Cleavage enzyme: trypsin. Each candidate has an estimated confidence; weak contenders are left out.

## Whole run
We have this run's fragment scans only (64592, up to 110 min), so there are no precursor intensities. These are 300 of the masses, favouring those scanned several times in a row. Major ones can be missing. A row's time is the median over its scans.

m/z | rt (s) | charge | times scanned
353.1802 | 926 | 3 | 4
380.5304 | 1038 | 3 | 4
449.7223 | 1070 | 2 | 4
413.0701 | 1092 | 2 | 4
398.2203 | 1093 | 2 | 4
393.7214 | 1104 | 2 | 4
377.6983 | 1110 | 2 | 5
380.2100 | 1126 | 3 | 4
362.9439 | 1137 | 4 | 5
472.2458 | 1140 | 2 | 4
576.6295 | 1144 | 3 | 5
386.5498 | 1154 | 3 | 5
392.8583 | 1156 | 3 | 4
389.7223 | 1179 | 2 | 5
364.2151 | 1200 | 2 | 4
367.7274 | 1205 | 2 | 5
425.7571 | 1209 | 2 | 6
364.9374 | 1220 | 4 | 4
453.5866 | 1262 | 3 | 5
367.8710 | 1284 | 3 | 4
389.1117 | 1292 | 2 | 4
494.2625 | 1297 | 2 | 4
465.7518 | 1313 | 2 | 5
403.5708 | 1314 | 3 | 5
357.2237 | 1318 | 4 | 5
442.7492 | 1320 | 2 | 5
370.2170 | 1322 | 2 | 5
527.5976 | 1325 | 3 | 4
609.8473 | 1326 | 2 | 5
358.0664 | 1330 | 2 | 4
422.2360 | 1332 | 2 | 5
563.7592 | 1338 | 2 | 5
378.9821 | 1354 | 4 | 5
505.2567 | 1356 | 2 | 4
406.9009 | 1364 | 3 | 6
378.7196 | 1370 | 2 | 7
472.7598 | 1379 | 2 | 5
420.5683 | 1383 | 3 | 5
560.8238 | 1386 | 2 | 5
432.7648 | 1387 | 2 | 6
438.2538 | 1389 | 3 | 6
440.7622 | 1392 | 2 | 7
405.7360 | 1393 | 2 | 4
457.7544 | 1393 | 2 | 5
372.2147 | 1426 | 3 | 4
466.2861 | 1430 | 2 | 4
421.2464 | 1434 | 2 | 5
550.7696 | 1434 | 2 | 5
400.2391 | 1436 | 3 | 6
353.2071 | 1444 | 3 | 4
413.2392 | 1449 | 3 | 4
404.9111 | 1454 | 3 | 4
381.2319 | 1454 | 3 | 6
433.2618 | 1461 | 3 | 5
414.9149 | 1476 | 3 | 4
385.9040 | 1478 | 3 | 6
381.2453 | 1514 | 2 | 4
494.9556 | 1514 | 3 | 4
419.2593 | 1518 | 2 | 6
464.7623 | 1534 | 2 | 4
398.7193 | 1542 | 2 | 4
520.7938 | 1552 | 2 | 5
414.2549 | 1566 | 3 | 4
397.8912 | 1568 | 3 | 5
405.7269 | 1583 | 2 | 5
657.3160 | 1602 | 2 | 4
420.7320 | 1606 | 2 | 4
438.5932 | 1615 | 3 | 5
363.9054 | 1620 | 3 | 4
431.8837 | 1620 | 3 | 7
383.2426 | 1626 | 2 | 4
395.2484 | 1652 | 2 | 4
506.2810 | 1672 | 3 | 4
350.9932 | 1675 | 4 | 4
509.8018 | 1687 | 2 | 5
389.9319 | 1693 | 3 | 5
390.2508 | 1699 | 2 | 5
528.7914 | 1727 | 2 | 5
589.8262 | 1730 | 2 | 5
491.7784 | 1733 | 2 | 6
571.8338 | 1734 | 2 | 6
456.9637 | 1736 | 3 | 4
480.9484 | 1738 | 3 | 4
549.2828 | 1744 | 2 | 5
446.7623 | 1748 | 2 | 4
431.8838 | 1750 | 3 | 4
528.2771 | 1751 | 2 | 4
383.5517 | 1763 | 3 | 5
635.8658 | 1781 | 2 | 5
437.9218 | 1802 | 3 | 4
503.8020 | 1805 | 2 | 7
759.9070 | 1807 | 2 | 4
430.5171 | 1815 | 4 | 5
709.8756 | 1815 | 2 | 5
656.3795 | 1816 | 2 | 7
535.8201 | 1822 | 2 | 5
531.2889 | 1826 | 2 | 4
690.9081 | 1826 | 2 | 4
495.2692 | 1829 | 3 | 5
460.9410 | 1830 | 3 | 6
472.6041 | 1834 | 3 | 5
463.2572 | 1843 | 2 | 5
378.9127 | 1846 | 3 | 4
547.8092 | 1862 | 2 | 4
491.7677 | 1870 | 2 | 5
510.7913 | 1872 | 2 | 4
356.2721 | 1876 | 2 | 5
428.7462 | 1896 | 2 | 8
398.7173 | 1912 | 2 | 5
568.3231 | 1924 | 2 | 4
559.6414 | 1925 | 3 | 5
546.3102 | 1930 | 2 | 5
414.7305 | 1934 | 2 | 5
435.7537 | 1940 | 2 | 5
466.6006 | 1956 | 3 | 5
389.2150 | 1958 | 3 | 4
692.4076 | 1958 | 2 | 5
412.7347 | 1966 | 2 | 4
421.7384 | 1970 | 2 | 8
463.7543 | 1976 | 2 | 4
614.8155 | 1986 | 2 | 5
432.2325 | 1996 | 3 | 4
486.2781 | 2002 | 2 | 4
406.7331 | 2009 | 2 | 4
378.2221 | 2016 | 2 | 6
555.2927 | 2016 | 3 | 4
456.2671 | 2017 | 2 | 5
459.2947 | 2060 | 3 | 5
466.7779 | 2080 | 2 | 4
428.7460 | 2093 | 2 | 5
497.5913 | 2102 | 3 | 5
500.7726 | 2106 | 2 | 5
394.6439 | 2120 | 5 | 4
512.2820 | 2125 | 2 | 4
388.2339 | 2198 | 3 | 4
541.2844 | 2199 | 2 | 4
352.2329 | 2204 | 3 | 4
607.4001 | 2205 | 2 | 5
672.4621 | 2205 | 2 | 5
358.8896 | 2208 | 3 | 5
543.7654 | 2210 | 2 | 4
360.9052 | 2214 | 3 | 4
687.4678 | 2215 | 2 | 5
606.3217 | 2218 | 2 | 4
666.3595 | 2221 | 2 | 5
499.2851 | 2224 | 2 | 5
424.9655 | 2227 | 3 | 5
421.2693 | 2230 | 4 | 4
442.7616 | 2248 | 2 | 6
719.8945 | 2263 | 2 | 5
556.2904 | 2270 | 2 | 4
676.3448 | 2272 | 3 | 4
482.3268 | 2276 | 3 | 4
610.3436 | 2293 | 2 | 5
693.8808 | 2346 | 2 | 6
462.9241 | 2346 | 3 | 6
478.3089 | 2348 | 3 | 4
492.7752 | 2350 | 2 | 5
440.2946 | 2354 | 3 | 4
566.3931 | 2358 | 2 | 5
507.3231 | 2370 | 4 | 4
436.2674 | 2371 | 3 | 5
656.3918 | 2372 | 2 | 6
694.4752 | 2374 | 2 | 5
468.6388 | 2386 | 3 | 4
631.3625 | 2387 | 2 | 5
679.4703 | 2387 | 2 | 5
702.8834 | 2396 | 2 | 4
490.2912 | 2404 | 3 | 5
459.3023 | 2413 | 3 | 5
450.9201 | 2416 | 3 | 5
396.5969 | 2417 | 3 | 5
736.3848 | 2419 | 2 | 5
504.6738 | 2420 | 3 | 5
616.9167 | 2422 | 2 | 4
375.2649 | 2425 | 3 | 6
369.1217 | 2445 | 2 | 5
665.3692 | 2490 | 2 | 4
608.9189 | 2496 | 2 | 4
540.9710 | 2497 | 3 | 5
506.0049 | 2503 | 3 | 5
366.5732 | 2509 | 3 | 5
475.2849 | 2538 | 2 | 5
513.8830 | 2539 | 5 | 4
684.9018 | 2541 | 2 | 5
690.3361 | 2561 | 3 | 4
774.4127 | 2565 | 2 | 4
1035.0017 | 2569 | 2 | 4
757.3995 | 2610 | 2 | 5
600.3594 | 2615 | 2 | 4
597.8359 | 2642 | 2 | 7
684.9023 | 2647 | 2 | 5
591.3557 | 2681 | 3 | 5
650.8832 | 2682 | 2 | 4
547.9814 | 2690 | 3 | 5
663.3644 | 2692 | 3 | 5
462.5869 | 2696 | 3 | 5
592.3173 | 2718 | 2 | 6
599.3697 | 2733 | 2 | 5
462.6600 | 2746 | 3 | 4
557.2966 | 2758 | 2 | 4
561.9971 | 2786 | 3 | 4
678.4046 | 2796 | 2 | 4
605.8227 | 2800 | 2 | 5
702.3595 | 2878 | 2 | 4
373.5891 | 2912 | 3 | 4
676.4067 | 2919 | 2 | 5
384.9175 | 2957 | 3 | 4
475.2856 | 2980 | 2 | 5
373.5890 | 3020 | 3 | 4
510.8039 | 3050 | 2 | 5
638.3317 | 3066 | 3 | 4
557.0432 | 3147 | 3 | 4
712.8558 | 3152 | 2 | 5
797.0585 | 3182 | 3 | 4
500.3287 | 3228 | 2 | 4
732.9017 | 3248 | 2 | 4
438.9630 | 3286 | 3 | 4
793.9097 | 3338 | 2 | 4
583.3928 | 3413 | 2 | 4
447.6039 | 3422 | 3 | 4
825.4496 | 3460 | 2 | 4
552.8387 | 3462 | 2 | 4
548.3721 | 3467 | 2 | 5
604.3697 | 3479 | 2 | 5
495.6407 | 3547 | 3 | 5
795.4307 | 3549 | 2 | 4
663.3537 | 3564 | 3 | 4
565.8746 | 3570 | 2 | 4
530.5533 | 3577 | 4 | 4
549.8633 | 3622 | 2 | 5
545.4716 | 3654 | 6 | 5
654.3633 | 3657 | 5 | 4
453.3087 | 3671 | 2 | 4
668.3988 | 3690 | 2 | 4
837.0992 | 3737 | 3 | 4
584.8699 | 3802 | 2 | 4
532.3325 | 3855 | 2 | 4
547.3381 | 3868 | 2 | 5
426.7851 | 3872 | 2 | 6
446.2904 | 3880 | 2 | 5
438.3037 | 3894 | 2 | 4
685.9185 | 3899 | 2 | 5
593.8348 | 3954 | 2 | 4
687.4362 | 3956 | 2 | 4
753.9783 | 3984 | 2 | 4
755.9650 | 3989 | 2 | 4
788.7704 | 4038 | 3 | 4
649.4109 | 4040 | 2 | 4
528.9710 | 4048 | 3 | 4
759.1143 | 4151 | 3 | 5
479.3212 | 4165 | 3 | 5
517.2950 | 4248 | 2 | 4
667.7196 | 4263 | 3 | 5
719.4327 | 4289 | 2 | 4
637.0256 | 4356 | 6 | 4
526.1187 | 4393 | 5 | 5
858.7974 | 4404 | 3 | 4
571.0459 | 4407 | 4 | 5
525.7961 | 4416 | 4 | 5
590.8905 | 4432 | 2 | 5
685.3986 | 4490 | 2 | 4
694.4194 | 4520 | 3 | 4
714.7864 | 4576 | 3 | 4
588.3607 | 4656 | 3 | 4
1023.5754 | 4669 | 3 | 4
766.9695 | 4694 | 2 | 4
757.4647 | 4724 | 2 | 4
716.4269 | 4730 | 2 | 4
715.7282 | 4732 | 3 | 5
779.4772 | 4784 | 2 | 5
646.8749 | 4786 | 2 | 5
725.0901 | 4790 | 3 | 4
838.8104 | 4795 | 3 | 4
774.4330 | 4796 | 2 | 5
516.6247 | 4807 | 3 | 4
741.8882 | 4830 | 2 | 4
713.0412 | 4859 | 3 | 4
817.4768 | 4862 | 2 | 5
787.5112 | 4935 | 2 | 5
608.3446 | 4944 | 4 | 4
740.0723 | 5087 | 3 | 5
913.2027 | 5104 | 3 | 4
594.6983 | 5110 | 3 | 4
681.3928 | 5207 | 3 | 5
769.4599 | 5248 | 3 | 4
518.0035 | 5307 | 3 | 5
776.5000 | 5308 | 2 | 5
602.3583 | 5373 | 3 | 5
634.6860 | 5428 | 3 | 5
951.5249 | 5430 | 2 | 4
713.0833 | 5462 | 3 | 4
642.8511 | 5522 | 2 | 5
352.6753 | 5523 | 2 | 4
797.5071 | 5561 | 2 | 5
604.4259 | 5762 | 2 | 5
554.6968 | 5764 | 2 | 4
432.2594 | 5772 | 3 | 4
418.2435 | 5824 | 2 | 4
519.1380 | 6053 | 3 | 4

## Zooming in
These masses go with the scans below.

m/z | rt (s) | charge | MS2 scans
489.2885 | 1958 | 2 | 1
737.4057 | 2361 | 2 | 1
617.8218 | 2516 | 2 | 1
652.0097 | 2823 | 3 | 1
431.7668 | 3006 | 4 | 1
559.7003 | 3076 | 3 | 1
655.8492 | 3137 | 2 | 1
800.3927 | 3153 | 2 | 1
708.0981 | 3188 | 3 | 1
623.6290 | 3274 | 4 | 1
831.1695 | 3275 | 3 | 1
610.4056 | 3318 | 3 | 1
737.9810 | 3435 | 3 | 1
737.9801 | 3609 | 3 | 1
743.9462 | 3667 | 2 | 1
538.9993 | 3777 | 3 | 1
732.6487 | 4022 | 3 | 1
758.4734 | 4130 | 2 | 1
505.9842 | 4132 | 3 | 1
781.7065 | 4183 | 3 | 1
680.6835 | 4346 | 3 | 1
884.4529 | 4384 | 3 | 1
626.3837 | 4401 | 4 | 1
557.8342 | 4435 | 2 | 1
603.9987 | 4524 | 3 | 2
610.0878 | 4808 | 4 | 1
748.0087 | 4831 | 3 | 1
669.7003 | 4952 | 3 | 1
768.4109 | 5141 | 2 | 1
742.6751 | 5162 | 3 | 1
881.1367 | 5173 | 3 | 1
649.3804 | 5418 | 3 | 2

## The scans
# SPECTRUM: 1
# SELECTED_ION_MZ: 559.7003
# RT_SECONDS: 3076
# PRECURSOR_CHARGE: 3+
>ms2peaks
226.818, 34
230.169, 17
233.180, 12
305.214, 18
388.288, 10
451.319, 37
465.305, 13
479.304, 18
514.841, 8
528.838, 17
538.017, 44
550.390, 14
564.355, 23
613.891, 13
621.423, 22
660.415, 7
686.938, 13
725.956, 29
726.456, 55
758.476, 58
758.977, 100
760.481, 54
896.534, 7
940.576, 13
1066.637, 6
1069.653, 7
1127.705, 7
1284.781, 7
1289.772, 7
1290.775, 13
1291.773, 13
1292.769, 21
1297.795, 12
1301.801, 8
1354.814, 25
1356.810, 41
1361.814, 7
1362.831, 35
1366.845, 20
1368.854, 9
Possible identities:
- [+304.2071]-K[+304.2071]GYVAVK[+304.2071]	0.99
Assignments: 451.319: y1; 564.355: b5^2+; 621.423: y3; 305.214: whole tag; 479.304: b3^2+; 528.838: b4^2+; 550.390: y2; 613.891: b6^2+; 940.576: y6; 1127.705: b5

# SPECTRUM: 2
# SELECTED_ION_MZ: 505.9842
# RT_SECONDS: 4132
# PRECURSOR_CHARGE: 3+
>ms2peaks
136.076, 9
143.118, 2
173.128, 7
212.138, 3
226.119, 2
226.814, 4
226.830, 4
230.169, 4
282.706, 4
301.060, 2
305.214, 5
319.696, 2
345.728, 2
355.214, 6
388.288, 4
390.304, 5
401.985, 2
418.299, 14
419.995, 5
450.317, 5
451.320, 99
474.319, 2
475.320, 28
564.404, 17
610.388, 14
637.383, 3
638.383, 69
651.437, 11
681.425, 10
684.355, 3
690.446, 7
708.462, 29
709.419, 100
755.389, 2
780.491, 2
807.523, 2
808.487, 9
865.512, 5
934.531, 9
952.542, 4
Possible identities:
- [+304.2071]-IGYAVGSIK[+304.2071]	0.99
Assignments: 709.419: b4; 451.320: y1; 638.383: b3; 708.462: y4; 475.320: b2; 564.404: y2; 418.299: b1; 610.388: a3; 651.437: y3; 681.425: a4; 136.076: immonium Y; 934.531: b7-18; 808.487: b5; 690.446: y4-18; 865.512: b6; 390.304: a1; 305.214: whole tag; 952.542: b7; 282.706: y2^2+; 780.491: a5; 345.728: y4-18^2+; 807.523: y5

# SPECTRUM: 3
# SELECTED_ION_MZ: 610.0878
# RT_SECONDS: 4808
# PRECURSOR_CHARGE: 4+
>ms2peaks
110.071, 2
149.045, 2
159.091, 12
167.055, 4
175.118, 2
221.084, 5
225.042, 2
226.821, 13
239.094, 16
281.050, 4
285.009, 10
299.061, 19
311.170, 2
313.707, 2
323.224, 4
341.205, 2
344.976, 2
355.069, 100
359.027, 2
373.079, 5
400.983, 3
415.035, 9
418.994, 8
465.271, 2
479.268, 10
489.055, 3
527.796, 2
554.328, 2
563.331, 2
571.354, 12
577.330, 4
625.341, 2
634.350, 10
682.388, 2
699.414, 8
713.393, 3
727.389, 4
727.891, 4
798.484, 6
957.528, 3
Possible identities:
- [+304.2071]-HSVSELPVNWWVQPSVIR	0.99
Assignments: 571.354: y5; 159.091: immonium W; 479.268: b6^2+; 634.350: b9^2+; 699.414: y6; 798.484: y7; 577.330: b8^2+; 727.891: b10^2+ 13C; 727.389: b10^2+; 957.528: b6; 341.205: y6-18^2+; 554.328: y5-17; 175.118: y1; 625.341: b9-18^2+; 682.388: y6-17; 527.796: b7^2+; 110.071: immonium H; 311.170: internal-PVN

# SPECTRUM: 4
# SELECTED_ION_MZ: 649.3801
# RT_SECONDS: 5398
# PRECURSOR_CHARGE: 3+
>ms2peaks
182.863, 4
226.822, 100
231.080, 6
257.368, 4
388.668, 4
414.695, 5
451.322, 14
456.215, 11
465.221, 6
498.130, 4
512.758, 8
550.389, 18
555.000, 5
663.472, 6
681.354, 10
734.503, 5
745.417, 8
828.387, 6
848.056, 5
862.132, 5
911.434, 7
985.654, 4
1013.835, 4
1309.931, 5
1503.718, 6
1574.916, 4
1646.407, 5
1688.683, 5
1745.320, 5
Possible identities:
- [+304.2071]-DNFM[+15.9949]TLLGAIVK[+304.2071]	0.99
Assignments: 550.389: y2; 451.322: y1; 681.354: b3; 911.434: b5-18; 828.387: b4; 663.472: y3; 734.503: y4

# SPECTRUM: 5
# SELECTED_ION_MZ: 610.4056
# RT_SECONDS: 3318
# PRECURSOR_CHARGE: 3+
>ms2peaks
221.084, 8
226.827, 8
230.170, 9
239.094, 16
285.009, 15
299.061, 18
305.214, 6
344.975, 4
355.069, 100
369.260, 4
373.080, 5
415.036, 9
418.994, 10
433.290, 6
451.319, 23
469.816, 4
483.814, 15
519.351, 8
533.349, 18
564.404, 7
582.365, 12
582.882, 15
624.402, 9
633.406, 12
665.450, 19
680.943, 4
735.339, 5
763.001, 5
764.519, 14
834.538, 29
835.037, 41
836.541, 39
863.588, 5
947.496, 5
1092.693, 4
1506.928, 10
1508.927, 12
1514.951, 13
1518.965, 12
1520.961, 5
Possible identities:
- [+304.2071]-K[+304.2071]QTVVTIK[+304.2071]	0.99
Assignments: 451.319: y1; 665.450: y3; 533.349: b4^2+; 483.814: b3^2+; 582.882: b5^2+; 764.519: y4; 633.406: b6^2+; 624.402: b6-18^2+; 564.404: y2; 433.290: b2^2+; 305.214: whole tag; 863.588: y5; 369.260: b1^2+; 1092.693: y7; 680.943: b7-18^2+

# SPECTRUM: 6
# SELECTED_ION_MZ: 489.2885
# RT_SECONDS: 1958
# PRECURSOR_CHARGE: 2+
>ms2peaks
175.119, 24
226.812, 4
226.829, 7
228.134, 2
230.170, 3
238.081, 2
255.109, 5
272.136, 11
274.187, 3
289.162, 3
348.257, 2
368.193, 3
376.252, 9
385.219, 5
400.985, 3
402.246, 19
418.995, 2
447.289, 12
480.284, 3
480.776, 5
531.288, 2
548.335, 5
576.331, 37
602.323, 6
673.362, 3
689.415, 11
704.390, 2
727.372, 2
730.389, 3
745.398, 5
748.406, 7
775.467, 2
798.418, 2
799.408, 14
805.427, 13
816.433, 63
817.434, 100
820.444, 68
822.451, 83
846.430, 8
Possible identities:
- [+304.2071]-AAEGVAR	0.35
- anything else	0.65
Assignments: 576.331: b3; 175.119: y1; 402.246: y4; 447.289: b2; 376.252: b1; 602.323: y6; 548.335: a3; 385.219: y4-17; 480.776: precursor-17^2+; 480.284: precursor-18^2+; 348.257: a1; 531.288: y5; 228.134: internal-GVA

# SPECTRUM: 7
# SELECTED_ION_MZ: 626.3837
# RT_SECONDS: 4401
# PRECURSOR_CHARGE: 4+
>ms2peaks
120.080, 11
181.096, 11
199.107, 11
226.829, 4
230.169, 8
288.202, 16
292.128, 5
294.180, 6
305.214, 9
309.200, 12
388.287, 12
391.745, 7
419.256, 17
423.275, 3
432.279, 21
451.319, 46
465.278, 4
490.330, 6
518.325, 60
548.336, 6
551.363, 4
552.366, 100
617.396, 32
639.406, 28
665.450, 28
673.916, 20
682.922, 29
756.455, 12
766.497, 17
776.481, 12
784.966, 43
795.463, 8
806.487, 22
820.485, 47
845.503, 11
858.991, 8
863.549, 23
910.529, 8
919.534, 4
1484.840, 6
Possible identities:
- [+304.2071]-NVVLDK[+304.2071]SFGAPTITK[+304.2071]	0.99
Assignments: 552.366: y2; 518.325: b2; 820.485: b10^2+; 451.319: y1; 784.966: b9^2+; 617.396: b3; 682.922: b7^2+; 665.450: y3; 639.406: b6^2+; 863.549: y5; 432.279: y5^2+; 673.916: b7-18^2+; 419.256: b1; 766.497: y4; 756.455: b8^2+; 845.503: b5; 199.107: internal-PT; 181.096: internal-PT-18; 120.080: immonium F; 305.214: whole tag; 910.529: b12-18^2+; 490.330: a2; 548.336: internal-DK[+304.2071]; 292.128: internal-SFG; 919.534: b12^2+; 423.275: y5-18^2+

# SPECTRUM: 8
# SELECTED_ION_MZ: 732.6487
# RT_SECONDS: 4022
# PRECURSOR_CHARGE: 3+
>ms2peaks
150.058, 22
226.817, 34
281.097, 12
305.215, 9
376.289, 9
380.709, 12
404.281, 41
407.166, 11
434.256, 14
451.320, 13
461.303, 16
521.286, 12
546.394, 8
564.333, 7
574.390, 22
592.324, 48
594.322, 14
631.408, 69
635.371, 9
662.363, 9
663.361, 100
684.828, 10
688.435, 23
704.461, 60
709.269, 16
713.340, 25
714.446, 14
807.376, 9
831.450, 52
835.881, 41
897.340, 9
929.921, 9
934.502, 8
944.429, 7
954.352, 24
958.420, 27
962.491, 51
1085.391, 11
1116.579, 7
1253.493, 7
Possible identities:
- [+304.2071]-ESAAPAMPGHDGMGGMGGMM	0.99
Assignments: 663.361: b4; 831.450: b6; 962.491: b7; 592.324: b3; 835.881: b15^2+; 958.420: b18^2+; 713.340: b12^2+; 150.058: y1; 434.256: b1; 521.286: b2; 281.097: y2; 407.166: internal-PGHD; 684.828: b11^2+; 807.376: b14^2+; 305.215: whole tag; 635.371: a4; 934.502: a7; 564.333: a3

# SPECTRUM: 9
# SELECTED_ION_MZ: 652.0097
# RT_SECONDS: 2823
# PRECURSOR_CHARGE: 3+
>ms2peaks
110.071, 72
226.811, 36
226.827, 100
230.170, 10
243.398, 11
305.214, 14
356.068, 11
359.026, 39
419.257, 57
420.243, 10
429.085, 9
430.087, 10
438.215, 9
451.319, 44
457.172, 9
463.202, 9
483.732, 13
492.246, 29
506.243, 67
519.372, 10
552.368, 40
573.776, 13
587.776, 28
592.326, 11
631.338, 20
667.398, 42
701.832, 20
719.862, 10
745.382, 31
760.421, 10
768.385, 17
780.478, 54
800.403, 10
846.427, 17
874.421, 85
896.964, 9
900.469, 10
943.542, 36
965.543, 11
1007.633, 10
Possible identities:
- [+304.2071]-NPN[+0.9840]NEHYLDTK[+304.2071]	0.95
Assignments: 874.421: b5; 110.071: immonium H; 506.243: b6^2+; 419.257: b1; 780.478: y4; 451.319: y1; 667.398: y3; 552.368: y2; 943.542: y5; 745.382: b4; 587.776: b7^2+; 631.338: b3; 701.832: b9^2+; 768.385: y10^2+; 846.427: a5; 305.214: whole tag; 719.862: y9^2+

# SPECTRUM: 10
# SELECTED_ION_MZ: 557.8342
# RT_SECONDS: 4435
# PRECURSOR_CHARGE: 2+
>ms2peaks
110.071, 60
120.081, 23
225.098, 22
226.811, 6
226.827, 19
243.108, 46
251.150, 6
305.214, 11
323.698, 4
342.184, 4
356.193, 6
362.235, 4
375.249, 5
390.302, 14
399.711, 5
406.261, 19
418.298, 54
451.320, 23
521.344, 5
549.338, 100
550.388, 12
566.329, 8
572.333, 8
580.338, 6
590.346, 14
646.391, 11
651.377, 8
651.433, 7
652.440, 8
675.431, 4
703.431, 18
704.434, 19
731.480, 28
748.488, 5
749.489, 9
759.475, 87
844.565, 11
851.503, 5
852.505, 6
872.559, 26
Possible identities:
- [+304.2071]-IMPLIHS	0.95
Assignments: 549.338: b2; 759.475: b4; 110.071: immonium H; 418.298: b1; 243.108: y2; 731.480: a4; 872.559: b5; 225.098: y2-18; 390.302: a1; 844.565: a5; 646.391: b3; 305.214: whole tag; 566.329: y5; 356.193: y3; 251.150: internal-IH; 521.344: a2; 342.184: internal-MPL
Probable second peptide in the scan: [+304.2071]-TPSLFAPTVK[+304.2071] [z=3] - 451.320: y1; 550.388: y2; 590.346: b3; 651.433: y3; 703.431: b4; 748.488: y4

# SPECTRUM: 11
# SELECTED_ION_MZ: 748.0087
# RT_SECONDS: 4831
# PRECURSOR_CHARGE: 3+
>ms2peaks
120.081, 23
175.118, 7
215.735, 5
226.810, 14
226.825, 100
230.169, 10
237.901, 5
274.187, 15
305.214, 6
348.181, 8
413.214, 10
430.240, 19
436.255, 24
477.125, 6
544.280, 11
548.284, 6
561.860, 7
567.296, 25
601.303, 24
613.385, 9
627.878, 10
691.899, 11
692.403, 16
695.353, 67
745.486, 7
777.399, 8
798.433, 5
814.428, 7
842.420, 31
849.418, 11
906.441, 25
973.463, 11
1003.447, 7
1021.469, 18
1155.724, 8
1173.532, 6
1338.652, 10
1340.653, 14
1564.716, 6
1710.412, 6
Possible identities:
- [+304.2071]-MMQFMTM[+15.9949]DGTFGNPASR	0.95
Assignments: 695.353: b3; 842.420: b4; 906.441: y9; 567.296: b2; 436.255: b1; 601.303: y6; 120.081: immonium F; 430.240: y4; 1021.469: y10; 849.418: y8; 973.463: b5; 544.280: y5; 413.214: y4-17; 175.118: y1; 814.428: a4; 1003.447: y10-18; 305.214: whole tag

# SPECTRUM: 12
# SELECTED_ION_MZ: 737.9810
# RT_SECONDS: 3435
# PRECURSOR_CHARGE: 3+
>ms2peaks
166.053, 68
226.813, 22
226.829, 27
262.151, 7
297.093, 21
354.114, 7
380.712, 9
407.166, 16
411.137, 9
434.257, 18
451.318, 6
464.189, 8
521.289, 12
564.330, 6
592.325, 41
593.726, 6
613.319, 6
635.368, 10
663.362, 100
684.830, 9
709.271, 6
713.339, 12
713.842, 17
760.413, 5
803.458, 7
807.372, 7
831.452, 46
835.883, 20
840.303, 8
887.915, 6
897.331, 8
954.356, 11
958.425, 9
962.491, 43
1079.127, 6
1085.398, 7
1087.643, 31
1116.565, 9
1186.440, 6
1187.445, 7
Against scan 8, the neutral mass is about 16.00 Da heavier. The peaks in common include that scan's b4, b6, b7, b11^2+, b12^2+, b14^2+, b15^2+ and b18^2+. Shifted by that mass: that scan's y1 to 166.053, y2 to 297.093.
Possible identities:
- [+304.2071]-ESAAPAMPGHDGMGGMGGMM[+15.9949]	0.98
Assignments: 663.362: b4; 166.053: y1; 831.452: b6; 962.491: b7; 592.325: b3; 297.093: y2; 835.883: b15^2+; 434.257: b1; 713.842: b12^2+ 13C; 407.166: internal-PGHD; 713.339: b12^2+; 521.289: b2; 635.368: a4; 411.137: y4; 684.830: b11^2+; 1116.565: b9; 958.425: b18^2+; 464.189: internal-PGHDG; 354.114: y3; 803.458: a6; 1187.445: y13-64 13C; 807.372: b14^2+; 564.330: a3; 1186.440: y13-64; 760.413: b5

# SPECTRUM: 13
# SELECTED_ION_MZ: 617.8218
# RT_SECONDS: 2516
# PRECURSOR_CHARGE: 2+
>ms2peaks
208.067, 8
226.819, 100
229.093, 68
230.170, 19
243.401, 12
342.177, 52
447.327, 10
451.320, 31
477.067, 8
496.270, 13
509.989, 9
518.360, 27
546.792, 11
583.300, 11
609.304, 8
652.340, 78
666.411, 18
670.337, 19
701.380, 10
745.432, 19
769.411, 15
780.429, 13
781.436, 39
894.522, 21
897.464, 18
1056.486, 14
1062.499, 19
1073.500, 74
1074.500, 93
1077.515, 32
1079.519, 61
Possible identities:
- [+304.2071]-YDSVQYR	0.95
Assignments: 652.340: y5; 670.337: b3; 897.464: b5; 769.411: b4; 583.300: b2; 609.304: precursor-17^2+

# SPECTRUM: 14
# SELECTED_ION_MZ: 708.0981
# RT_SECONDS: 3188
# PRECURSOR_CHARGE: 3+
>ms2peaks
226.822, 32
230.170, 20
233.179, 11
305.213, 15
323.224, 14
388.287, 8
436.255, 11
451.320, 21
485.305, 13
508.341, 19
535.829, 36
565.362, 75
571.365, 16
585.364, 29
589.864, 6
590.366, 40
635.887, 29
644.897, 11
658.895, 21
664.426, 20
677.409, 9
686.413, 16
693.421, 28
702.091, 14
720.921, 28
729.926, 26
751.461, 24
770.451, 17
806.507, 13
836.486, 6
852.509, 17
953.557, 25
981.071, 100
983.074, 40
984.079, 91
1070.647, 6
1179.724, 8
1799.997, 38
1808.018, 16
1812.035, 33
Possible identities:
- [+304.2071]-MK[+304.2071]TTVTTSVGGK[+304.2071]	0.99
Assignments: 565.362: y3; 535.829: b4^2+; 635.887: b6^2+; 585.364: b5^2+; 720.921: b8-18^2+; 729.926: b8^2+; 953.557: y7; 751.461: y5; 451.320: y1; 664.426: y4; 508.341: y2; 770.451: b9-18^2+; 852.509: y6; 686.413: b7^2+; 305.213: whole tag; 702.091: precursor-18^3+; 485.305: b3^2+; 436.255: b1; 677.409: b7-18^2+; 1070.647: b4; 836.486: b11^2+

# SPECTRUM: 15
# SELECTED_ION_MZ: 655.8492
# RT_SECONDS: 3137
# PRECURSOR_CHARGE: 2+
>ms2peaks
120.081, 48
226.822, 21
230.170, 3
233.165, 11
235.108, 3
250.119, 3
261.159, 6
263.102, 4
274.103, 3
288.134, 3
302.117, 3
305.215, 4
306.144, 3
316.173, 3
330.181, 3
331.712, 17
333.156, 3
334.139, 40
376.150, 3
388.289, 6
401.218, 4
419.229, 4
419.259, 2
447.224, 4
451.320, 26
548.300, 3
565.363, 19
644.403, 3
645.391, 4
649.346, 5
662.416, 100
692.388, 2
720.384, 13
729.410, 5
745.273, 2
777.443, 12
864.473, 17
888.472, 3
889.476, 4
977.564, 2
Possible identities:
- ADFLSDPNK[+304.2071]	0.99
Assignments: 662.416: y3; 120.081: immonium F; 334.139: b3; 451.320: y1; 565.363: y2; 864.473: y5; 777.443: y4; 233.165: internal-FL-28; 261.159: internal-FL; 305.215: whole tag; 419.229: a4; 645.391: y3-17; 447.224: b4; 263.102: internal-DF; 306.144: a3; 644.403: y3-18; 235.108: internal-DF-28; 977.564: y6

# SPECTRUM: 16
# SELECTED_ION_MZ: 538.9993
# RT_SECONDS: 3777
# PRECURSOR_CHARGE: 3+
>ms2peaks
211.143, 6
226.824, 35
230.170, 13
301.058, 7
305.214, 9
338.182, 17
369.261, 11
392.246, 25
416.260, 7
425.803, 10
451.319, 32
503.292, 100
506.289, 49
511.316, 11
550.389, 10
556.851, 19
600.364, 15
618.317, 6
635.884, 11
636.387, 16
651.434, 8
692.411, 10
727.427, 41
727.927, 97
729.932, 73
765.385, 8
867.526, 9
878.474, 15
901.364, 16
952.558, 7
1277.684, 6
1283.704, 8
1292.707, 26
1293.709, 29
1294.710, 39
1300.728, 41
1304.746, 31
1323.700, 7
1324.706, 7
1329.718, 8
Possible identities:
- [+304.2071]-K[+304.2071]IFDSALGR	0.99
Assignments: 503.292: y5; 556.851: b4^2+; 636.387: b6^2+ 13C; 600.364: b5^2+; 878.474: y8; 635.884: b6^2+; 369.261: b1^2+; 425.803: b2^2+; 305.214: whole tag; 765.385: y7; 416.260: y4; 618.317: y6

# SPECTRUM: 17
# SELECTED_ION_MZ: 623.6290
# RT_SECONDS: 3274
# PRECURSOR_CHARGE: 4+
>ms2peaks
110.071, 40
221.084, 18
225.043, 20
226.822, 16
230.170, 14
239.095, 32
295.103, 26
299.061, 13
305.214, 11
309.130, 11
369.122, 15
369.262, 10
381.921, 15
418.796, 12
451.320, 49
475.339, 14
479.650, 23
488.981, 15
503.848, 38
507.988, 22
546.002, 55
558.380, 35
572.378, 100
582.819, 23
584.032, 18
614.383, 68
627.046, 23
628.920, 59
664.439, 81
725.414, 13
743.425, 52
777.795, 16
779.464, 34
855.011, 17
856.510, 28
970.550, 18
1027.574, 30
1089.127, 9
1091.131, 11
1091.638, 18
Possible identities:
- [+304.2071]-K[+304.2071]VIGHLAHGNLEYK[+304.2071]	0.99
Assignments: 572.378: b5^2+; 664.439: b7^2+; 614.383: y2; 628.920: b6^2+; 546.002: b10^3+; 743.425: y3; 451.320: y1; 110.071: immonium H; 503.848: b4^2+; 1027.574: y6; 856.510: y4; 582.819: y7^2+; 507.988: b9^3+; 970.550: y5; 381.921: b5^3+; 488.981: b8^3+; 475.339: b3^2+; 725.414: y3-18; 418.796: b2^2+; 305.214: whole tag; 309.130: internal-HGN; 369.262: b1^2+

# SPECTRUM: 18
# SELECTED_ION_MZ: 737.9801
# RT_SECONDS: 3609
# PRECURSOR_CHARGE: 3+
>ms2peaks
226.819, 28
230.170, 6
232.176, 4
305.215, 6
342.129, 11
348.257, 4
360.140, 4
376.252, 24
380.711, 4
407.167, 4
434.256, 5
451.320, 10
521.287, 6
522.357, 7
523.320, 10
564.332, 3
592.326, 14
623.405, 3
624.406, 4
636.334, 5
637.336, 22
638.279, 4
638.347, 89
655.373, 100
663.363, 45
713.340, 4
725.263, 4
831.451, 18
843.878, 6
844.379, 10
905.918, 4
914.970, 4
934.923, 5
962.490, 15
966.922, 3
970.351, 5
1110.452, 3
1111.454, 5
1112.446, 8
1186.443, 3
The same precursor as scan 12, but 3 min later. A modification may sit on another residue here, which would move the fragments between the two sites. Recurring here: scan 12's b1, b2, b3, b4, b6, b7 and b12^2+.
Possible identities:
- [+304.2071]-ESAAPAMPGHDGM[+15.9949]GGMGGMM	0.70
- [+304.2071]-ESAAPAMPGHDGMGGMGGM[+15.9949]M	0.05
- [+304.2071]-ESAAPAMPGHDGMGGM[+15.9949]GGMM	0.05
- [+304.2071]-ESAAPAMPGHDGMGGMGGMM[+15.9949]	0.05
Assignments for the first candidate: 663.363: b4; 831.451: b6; 962.490: b7; 592.326: b3; 844.379: b15^2+ 13C; 305.215: whole tag; 843.878: b15^2+; 521.287: b2; 434.256: b1; 713.340: b12^2+; 407.167: internal-PGHD; 1186.443: y13-64; 564.332: a3

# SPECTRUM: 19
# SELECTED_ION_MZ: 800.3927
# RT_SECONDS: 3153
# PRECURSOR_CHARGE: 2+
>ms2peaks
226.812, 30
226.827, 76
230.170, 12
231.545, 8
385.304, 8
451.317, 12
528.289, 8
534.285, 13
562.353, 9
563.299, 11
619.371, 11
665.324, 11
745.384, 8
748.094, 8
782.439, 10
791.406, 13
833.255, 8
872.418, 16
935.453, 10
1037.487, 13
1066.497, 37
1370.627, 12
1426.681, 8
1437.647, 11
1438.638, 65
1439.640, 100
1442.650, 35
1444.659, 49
Possible identities:
- [+304.2071]-GGDMVGSEVMTGR	0.90
Assignments: 1066.497: y10; 534.285: b3; 1037.487: b8; 563.299: y5; 665.324: b4; 935.453: y9

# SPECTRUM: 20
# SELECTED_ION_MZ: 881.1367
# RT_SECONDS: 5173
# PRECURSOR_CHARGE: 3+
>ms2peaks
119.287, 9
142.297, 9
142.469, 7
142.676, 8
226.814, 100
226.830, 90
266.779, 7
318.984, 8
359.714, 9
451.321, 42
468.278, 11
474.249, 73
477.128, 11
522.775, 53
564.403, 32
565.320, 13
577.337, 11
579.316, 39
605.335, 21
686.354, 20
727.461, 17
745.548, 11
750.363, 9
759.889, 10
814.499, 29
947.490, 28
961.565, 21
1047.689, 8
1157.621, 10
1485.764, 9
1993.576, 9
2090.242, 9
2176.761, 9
Possible identities:
- [+304.2071]-YHLNDPIMTQYFSYLK[+304.2071]	0.99
Assignments: 474.249: b5^2+; 522.775: b6^2+; 451.321: y1; 579.316: b7^2+; 564.403: y2; 814.499: y4; 947.490: b5; 961.565: y5; 605.335: b2; 686.354: b9-18^2+; 727.461: y3; 468.278: b1; 577.337: a2; 1157.621: b7; 359.714: b3^2+

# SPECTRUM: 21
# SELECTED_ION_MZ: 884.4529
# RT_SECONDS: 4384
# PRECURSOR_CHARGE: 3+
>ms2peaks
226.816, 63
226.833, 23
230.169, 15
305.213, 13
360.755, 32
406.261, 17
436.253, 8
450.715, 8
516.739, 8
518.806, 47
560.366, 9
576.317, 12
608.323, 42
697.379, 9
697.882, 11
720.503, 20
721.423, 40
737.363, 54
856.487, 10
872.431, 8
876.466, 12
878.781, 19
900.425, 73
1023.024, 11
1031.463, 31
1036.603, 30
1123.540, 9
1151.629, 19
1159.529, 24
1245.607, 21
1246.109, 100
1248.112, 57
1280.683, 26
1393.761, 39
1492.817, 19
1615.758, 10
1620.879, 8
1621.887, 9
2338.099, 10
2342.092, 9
Possible identities:
- [+304.2071]-TSDEYMQVLEDNSDK[+304.2071]LR	0.99
Assignments: 900.425: b5; 737.363: b4; 518.806: y6^2+; 608.323: b3; 1393.761: y9; 360.755: y3^2+; 1031.463: b6; 1036.603: y6; 1280.683: y8; 1159.529: b7; 720.503: y3; 878.781: precursor-17^3+; 1492.817: y10; 1151.629: y7; 406.261: b1; 305.213: whole tag; 576.317: y7^2+; 876.466: y12^2+; 697.882: y9^2+ 13C; 1615.758: b11; 1621.887: y11 13C; 697.379: y9^2+; 1123.540: y16^2+; 872.431: a5; 1620.879: y11

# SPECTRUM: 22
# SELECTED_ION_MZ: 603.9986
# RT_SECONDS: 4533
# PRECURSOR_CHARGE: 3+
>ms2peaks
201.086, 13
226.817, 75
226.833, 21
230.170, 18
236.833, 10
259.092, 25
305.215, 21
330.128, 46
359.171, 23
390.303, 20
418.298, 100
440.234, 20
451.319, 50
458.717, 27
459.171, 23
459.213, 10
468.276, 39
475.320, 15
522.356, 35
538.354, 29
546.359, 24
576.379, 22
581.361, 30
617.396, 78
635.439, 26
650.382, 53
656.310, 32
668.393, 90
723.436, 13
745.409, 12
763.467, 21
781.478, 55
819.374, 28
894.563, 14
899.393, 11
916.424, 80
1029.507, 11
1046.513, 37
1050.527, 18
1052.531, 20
Possible identities:
- [+304.2071]-YLSLLPYTDRHQ	0.99
Assignments: 668.393: b3; 916.424: y7; 781.478: b4; 650.382: b3-18; 468.276: b1; 656.310: y5; 581.361: b2; 819.374: y6; 458.717: y7^2+; 763.467: b4-18; 305.215: whole tag; 440.234: y3; 894.563: b5; 899.393: y7-17; 1029.507: y8

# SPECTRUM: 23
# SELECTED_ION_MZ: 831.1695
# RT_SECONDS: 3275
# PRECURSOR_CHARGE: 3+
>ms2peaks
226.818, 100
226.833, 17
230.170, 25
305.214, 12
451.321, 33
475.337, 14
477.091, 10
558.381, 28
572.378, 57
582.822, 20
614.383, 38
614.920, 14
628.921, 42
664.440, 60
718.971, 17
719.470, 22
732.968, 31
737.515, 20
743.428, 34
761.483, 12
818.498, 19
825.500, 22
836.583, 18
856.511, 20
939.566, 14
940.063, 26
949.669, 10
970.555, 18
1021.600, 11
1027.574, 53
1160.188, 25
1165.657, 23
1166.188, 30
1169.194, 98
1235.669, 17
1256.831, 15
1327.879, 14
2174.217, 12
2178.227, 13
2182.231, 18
Same neutral mass as scan 17, in a different charge state and at about the same time. The peaks in common include scan 17's b7^2+, y1, y2, y3, y4, y5, y6 and y7^2+.
Possible identities:
- [+304.2071]-K[+304.2071]VIGHLAHGNLEYK[+304.2071]	0.99
Assignments: 664.440: b7^2+; 572.378: b5^2+; 1027.574: y6; 628.921: b6^2+; 614.383: y2; 743.428: y3; 451.321: y1; 732.968: b8^2+; 940.063: b12^2+ 13C; 825.500: precursor-17^3+; 737.515: b1; 582.822: y7^2+; 856.511: y4; 818.498: b10^2+; 836.583: b2; 970.555: y5; 1235.669: y8; 1256.831: b6; 939.566: b12^2+; 1327.879: b7; 475.337: b3^2+; 761.483: b9^2+; 305.214: whole tag; 949.669: b3

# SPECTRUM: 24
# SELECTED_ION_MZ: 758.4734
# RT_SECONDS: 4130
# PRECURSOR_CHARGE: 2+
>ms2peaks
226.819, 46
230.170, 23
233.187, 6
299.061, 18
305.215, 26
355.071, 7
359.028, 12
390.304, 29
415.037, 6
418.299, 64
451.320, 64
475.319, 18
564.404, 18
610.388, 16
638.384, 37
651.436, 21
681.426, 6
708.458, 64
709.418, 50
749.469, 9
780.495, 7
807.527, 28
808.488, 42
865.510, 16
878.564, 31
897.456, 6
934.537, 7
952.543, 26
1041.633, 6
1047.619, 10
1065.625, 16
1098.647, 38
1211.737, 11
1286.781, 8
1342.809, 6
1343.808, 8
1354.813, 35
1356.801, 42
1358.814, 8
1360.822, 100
Same neutral mass as scan 2, in a different charge state and at about the same time. The peaks in common include scan 2's b5, b6, b7, y1, y2, y3, y4 and y5.
Possible identities:
- [+304.2071]-IGYAVGSIK[+304.2071]	0.99
Assignments: 418.299: b1; 708.458: y4; 451.320: y1; 709.418: b4; 808.488: b5; 1098.647: y8; 638.384: b3; 878.564: y6; 390.304: a1; 807.527: y5; 305.215: whole tag; 952.543: b7; 651.436: y3; 475.319: b2; 564.404: y2; 610.388: a3; 865.510: b6; 1065.625: b8; 1047.619: b8-18; 749.469: precursor-18^2+; 780.495: a5; 934.537: b7-18; 1041.633: y7; 681.426: a4

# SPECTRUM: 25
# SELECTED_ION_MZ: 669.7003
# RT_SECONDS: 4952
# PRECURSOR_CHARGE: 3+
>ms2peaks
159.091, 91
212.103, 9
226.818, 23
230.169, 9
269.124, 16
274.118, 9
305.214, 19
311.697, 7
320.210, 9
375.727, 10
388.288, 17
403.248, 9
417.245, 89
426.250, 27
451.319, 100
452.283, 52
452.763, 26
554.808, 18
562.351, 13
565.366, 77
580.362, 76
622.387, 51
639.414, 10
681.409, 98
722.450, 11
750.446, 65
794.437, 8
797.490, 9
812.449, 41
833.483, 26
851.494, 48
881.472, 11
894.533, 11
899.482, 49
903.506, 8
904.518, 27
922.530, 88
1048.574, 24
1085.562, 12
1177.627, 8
Possible identities:
- [+304.2071]-FLGQTAWSMTEK[+304.2071]	0.99
Assignments: 451.319: y1; 681.409: y3; 159.091: immonium W; 922.530: b6; 565.366: b2; 580.362: y2; 750.446: b4; 452.283: b1; 622.387: b3; 899.482: y5; 851.494: b5; 812.449: y4; 904.518: b6-18; 833.483: b5-18; 305.214: whole tag; 562.351: y2-18; 1085.562: y6; 881.472: y5-18; 722.450: a4; 894.533: a6; 274.118: internal-WS; 794.437: y4-18; 1177.627: b8-18

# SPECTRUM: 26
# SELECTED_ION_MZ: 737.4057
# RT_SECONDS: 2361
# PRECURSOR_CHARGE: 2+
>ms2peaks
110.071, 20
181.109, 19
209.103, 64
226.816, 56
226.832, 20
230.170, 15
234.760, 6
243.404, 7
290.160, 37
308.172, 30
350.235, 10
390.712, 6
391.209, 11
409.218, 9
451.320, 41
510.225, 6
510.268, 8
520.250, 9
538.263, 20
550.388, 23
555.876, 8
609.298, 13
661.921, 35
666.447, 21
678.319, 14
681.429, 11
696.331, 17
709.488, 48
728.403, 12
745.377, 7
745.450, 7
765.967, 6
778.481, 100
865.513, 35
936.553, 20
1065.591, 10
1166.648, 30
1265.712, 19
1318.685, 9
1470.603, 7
Possible identities:
- HAVTEASPMVK[+304.2071]	0.99
Assignments: 778.481: y4; 209.103: b2; 451.320: y1; 290.160: b3-18; 865.513: y5; 1166.648: y8; 308.172: b3; 550.388: y2; 110.071: immonium H; 936.553: y6; 538.263: b5; 1265.712: y9; 181.109: a2; 696.331: b7; 678.319: b7-18; 609.298: b6; 728.403: precursor-18^2+; 391.209: b4-18; 681.429: y3; 1065.591: y7; 409.218: b4; 520.250: b5-18; 510.268: a5

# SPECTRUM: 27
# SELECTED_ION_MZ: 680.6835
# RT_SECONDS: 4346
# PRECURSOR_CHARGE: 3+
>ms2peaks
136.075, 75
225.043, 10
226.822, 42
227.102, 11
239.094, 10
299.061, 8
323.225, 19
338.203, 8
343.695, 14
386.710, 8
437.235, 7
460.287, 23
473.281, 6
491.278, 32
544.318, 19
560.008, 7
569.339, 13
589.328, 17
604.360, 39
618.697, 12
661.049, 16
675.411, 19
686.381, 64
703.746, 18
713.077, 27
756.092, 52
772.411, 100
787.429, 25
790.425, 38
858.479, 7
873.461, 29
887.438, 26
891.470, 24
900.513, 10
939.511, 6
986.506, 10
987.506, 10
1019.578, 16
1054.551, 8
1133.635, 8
Possible identities:
- [+304.2071]-ADLADTYVDPMAAQVR	0.99
Assignments: 772.411: y7; 136.075: immonium Y; 604.360: b3; 790.425: b5; 491.278: b2; 873.461: b6-18; 887.438: y8; 891.470: b6; 544.318: y5; 987.506: y9 13C; 986.506: y9; 386.710: y7^2+; 473.281: y4

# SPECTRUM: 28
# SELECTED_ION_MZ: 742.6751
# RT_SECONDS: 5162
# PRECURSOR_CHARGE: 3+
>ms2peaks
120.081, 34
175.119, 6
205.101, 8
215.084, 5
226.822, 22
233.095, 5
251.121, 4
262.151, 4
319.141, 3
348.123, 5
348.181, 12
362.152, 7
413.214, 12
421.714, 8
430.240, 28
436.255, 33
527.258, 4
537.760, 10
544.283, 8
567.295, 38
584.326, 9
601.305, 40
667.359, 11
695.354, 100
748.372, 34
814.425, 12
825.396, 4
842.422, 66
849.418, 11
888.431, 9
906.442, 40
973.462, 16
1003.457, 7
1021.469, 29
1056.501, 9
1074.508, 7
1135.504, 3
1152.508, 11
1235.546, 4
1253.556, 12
Against scan 11, this peptide measures about 16.00 Da lighter. The peaks in common include scan 11's b5, y1, y4, y5, y6, y8, y9 and y10.
Possible identities:
- [+304.2071]-MMQFMTMDGTFGNPASR	0.99
Assignments: 695.354: b3; 842.422: b4; 601.305: y6; 906.442: y9; 567.295: b2; 120.081: immonium F; 748.372: y7; 436.255: b1; 1021.469: y10; 430.240: y4; 973.462: b5; 814.425: a4; 1253.556: y12; 413.214: y4-17; 1152.508: y11; 849.418: y8; 667.359: a3; 1056.501: b6-18; 888.431: y9-18; 205.101: internal-MT-28; 544.283: y5; 1074.508: b6; 1003.457: y10-18; 175.119: y1; 233.095: internal-MT; 348.123: internal-TMD; 215.084: internal-MT-18; 1235.546: y12-18; 527.258: y5-17; 825.396: b4-17; 262.151: y2; 319.141: internal-FGN

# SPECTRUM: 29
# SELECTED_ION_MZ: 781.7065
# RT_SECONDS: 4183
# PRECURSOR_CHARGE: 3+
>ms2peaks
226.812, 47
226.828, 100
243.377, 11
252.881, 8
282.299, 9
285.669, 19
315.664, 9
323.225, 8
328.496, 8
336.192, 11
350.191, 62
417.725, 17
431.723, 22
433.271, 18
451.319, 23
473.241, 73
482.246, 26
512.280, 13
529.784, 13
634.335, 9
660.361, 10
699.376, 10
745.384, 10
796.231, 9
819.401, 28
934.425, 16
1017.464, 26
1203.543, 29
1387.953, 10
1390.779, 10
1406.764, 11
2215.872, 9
Possible identities:
- [+304.2071]-AGHEYTLWM[+15.9949]DGEEVMVR	0.90
Assignments: 473.241: b6-18^2+; 350.191: b4^2+; 1203.543: y10-64; 819.401: y7; 482.246: b6^2+; 1017.464: y9-64; 431.723: b5^2+; 285.669: b3^2+; 433.271: b2; 934.425: y8; 529.784: b7-18^2+; 699.376: b4

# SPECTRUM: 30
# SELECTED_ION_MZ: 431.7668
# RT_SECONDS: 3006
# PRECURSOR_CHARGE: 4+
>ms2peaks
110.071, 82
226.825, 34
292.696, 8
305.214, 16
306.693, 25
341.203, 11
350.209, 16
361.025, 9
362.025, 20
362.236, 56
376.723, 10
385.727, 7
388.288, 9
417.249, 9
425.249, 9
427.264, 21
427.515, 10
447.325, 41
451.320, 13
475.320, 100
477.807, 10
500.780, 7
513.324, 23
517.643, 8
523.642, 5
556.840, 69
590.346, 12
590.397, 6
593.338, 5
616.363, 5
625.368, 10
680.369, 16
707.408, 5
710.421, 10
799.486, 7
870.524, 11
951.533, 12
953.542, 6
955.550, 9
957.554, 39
Possible identities:
- [+304.2071]-GLHSAFTVRK[+304.2071]	0.99
Assignments: 475.320: b2; 110.071: immonium H; 556.840: y7^2+; 362.236: b1; 447.325: a2; 306.693: b3^2+; 513.324: y6^2+; 427.264: precursor-18^4+; 350.209: b4^2+; 305.214: whole tag; 451.320: y1; 341.203: b4-18^2+; 427.515: precursor-17^4+; 625.368: y8^2+; 376.723: b5-18^2+; 477.807: y5^2+; 425.249: b9^3+; 417.249: y8^3+; 500.780: b7-18^2+; 385.727: b5^2+; 590.397: y2-17; 616.363: y8-18^2+

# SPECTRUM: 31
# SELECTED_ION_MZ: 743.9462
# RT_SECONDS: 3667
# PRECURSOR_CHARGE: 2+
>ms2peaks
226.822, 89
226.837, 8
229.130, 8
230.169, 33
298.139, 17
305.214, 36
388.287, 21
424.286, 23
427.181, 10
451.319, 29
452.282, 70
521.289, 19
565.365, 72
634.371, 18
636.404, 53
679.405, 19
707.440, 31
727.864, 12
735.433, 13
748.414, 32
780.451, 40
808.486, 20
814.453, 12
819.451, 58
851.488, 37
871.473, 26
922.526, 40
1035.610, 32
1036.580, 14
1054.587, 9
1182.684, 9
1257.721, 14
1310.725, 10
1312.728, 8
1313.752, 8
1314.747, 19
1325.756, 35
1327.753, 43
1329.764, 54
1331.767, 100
Possible identities:
- [+304.2071]-FLAATNNK[+304.2071]	0.99
Assignments: 565.365: b2; 452.282: b1; 636.404: b3; 780.451: y4; 922.526: b6; 851.488: y5; 305.214: whole tag; 1035.610: y7; 707.440: b4; 451.319: y1; 424.286: a1; 808.486: b5; 679.405: y3; 1036.580: b7; 735.433: precursor-17^2+

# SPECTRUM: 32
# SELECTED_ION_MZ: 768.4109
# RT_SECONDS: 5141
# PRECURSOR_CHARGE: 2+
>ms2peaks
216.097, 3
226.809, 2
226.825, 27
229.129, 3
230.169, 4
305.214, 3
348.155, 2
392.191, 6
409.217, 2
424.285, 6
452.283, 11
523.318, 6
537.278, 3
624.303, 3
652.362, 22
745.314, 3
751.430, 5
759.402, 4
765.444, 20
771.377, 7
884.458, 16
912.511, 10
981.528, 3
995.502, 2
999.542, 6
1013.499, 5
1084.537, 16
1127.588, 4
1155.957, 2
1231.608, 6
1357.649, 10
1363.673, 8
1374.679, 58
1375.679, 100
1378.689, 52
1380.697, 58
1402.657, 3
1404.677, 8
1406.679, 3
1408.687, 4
Possible identities:
- [+304.2071]-FAELFSQYAR	0.99
Assignments: 652.362: b3; 765.444: b4; 1084.537: y9; 884.458: y7; 452.283: b1; 912.511: b5; 771.377: y6; 523.318: b2; 424.285: a1; 999.542: b6; 392.191: y3-17; 1013.499: y8; 759.402: precursor-18^2+; 624.303: y5; 981.528: b6-18; 229.129: y2-17; 537.278: y4; 305.214: whole tag; 409.217: y3

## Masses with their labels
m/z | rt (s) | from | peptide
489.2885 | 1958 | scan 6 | [+304.2071]-AAEGVAR (only a guess)
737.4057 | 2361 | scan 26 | HAVTEASPMVK[+304.2071]
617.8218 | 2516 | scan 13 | [+304.2071]-YDSVQYR
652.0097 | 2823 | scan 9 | [+304.2071]-NPN[+0.9840]NEHYLDTK[+304.2071]
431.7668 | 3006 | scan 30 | [+304.2071]-GLHSAFTVRK[+304.2071]
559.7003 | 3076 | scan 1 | [+304.2071]-K[+304.2071]GYVAVK[+304.2071]
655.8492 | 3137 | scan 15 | ADFLSDPNK[+304.2071]
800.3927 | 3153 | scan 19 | [+304.2071]-GGDMVGSEVMTGR
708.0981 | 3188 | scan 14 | [+304.2071]-MK[+304.2071]TTVTTSVGGK[+304.2071]
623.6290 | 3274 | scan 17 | [+304.2071]-K[+304.2071]VIGHLAHGNLEYK[+304.2071]
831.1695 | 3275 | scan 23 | [+304.2071]-K[+304.2071]VIGHLAHGNLEYK[+304.2071]
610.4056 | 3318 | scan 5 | [+304.2071]-K[+304.2071]QTVVTIK[+304.2071]
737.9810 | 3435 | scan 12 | [+304.2071]-ESAAPAMPGHDGMGGMGGMM[+15.9949]
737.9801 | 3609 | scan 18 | [+304.2071]-ESAAPAMPGHDGM[+15.9949]GGMGGMM (site uncertain)
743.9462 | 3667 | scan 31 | [+304.2071]-FLAATNNK[+304.2071]
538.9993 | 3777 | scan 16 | [+304.2071]-K[+304.2071]IFDSALGR
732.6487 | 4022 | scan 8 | [+304.2071]-ESAAPAMPGHDGMGGMGGMM
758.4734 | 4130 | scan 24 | [+304.2071]-IGYAVGSIK[+304.2071]
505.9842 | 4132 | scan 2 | [+304.2071]-IGYAVGSIK[+304.2071]
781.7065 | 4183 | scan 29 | [+304.2071]-AGHEYTLWM[+15.9949]DGEEVMVR
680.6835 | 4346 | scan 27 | [+304.2071]-ADLADTYVDPMAAQVR
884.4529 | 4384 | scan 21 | [+304.2071]-TSDEYMQVLEDNSDK[+304.2071]LR
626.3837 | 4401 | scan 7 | [+304.2071]-NVVLDK[+304.2071]SFGAPTITK[+304.2071]
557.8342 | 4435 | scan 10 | [+304.2071]-IMPLIHS
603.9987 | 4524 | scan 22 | [+304.2071]-YLSLLPYTDRHQ
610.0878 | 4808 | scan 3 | [+304.2071]-HSVSELPVNWWVQPSVIR
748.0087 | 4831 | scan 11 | [+304.2071]-MMQFMTM[+15.9949]DGTFGNPASR
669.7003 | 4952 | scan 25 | [+304.2071]-FLGQTAWSMTEK[+304.2071]
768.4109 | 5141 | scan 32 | [+304.2071]-FAELFSQYAR
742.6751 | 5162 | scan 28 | [+304.2071]-MMQFMTMDGTFGNPASR
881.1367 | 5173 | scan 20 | [+304.2071]-YHLNDPIMTQYFSYLK[+304.2071]
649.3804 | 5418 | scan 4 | [+304.2071]-DNFM[+15.9949]TLLGAIVK[+304.2071]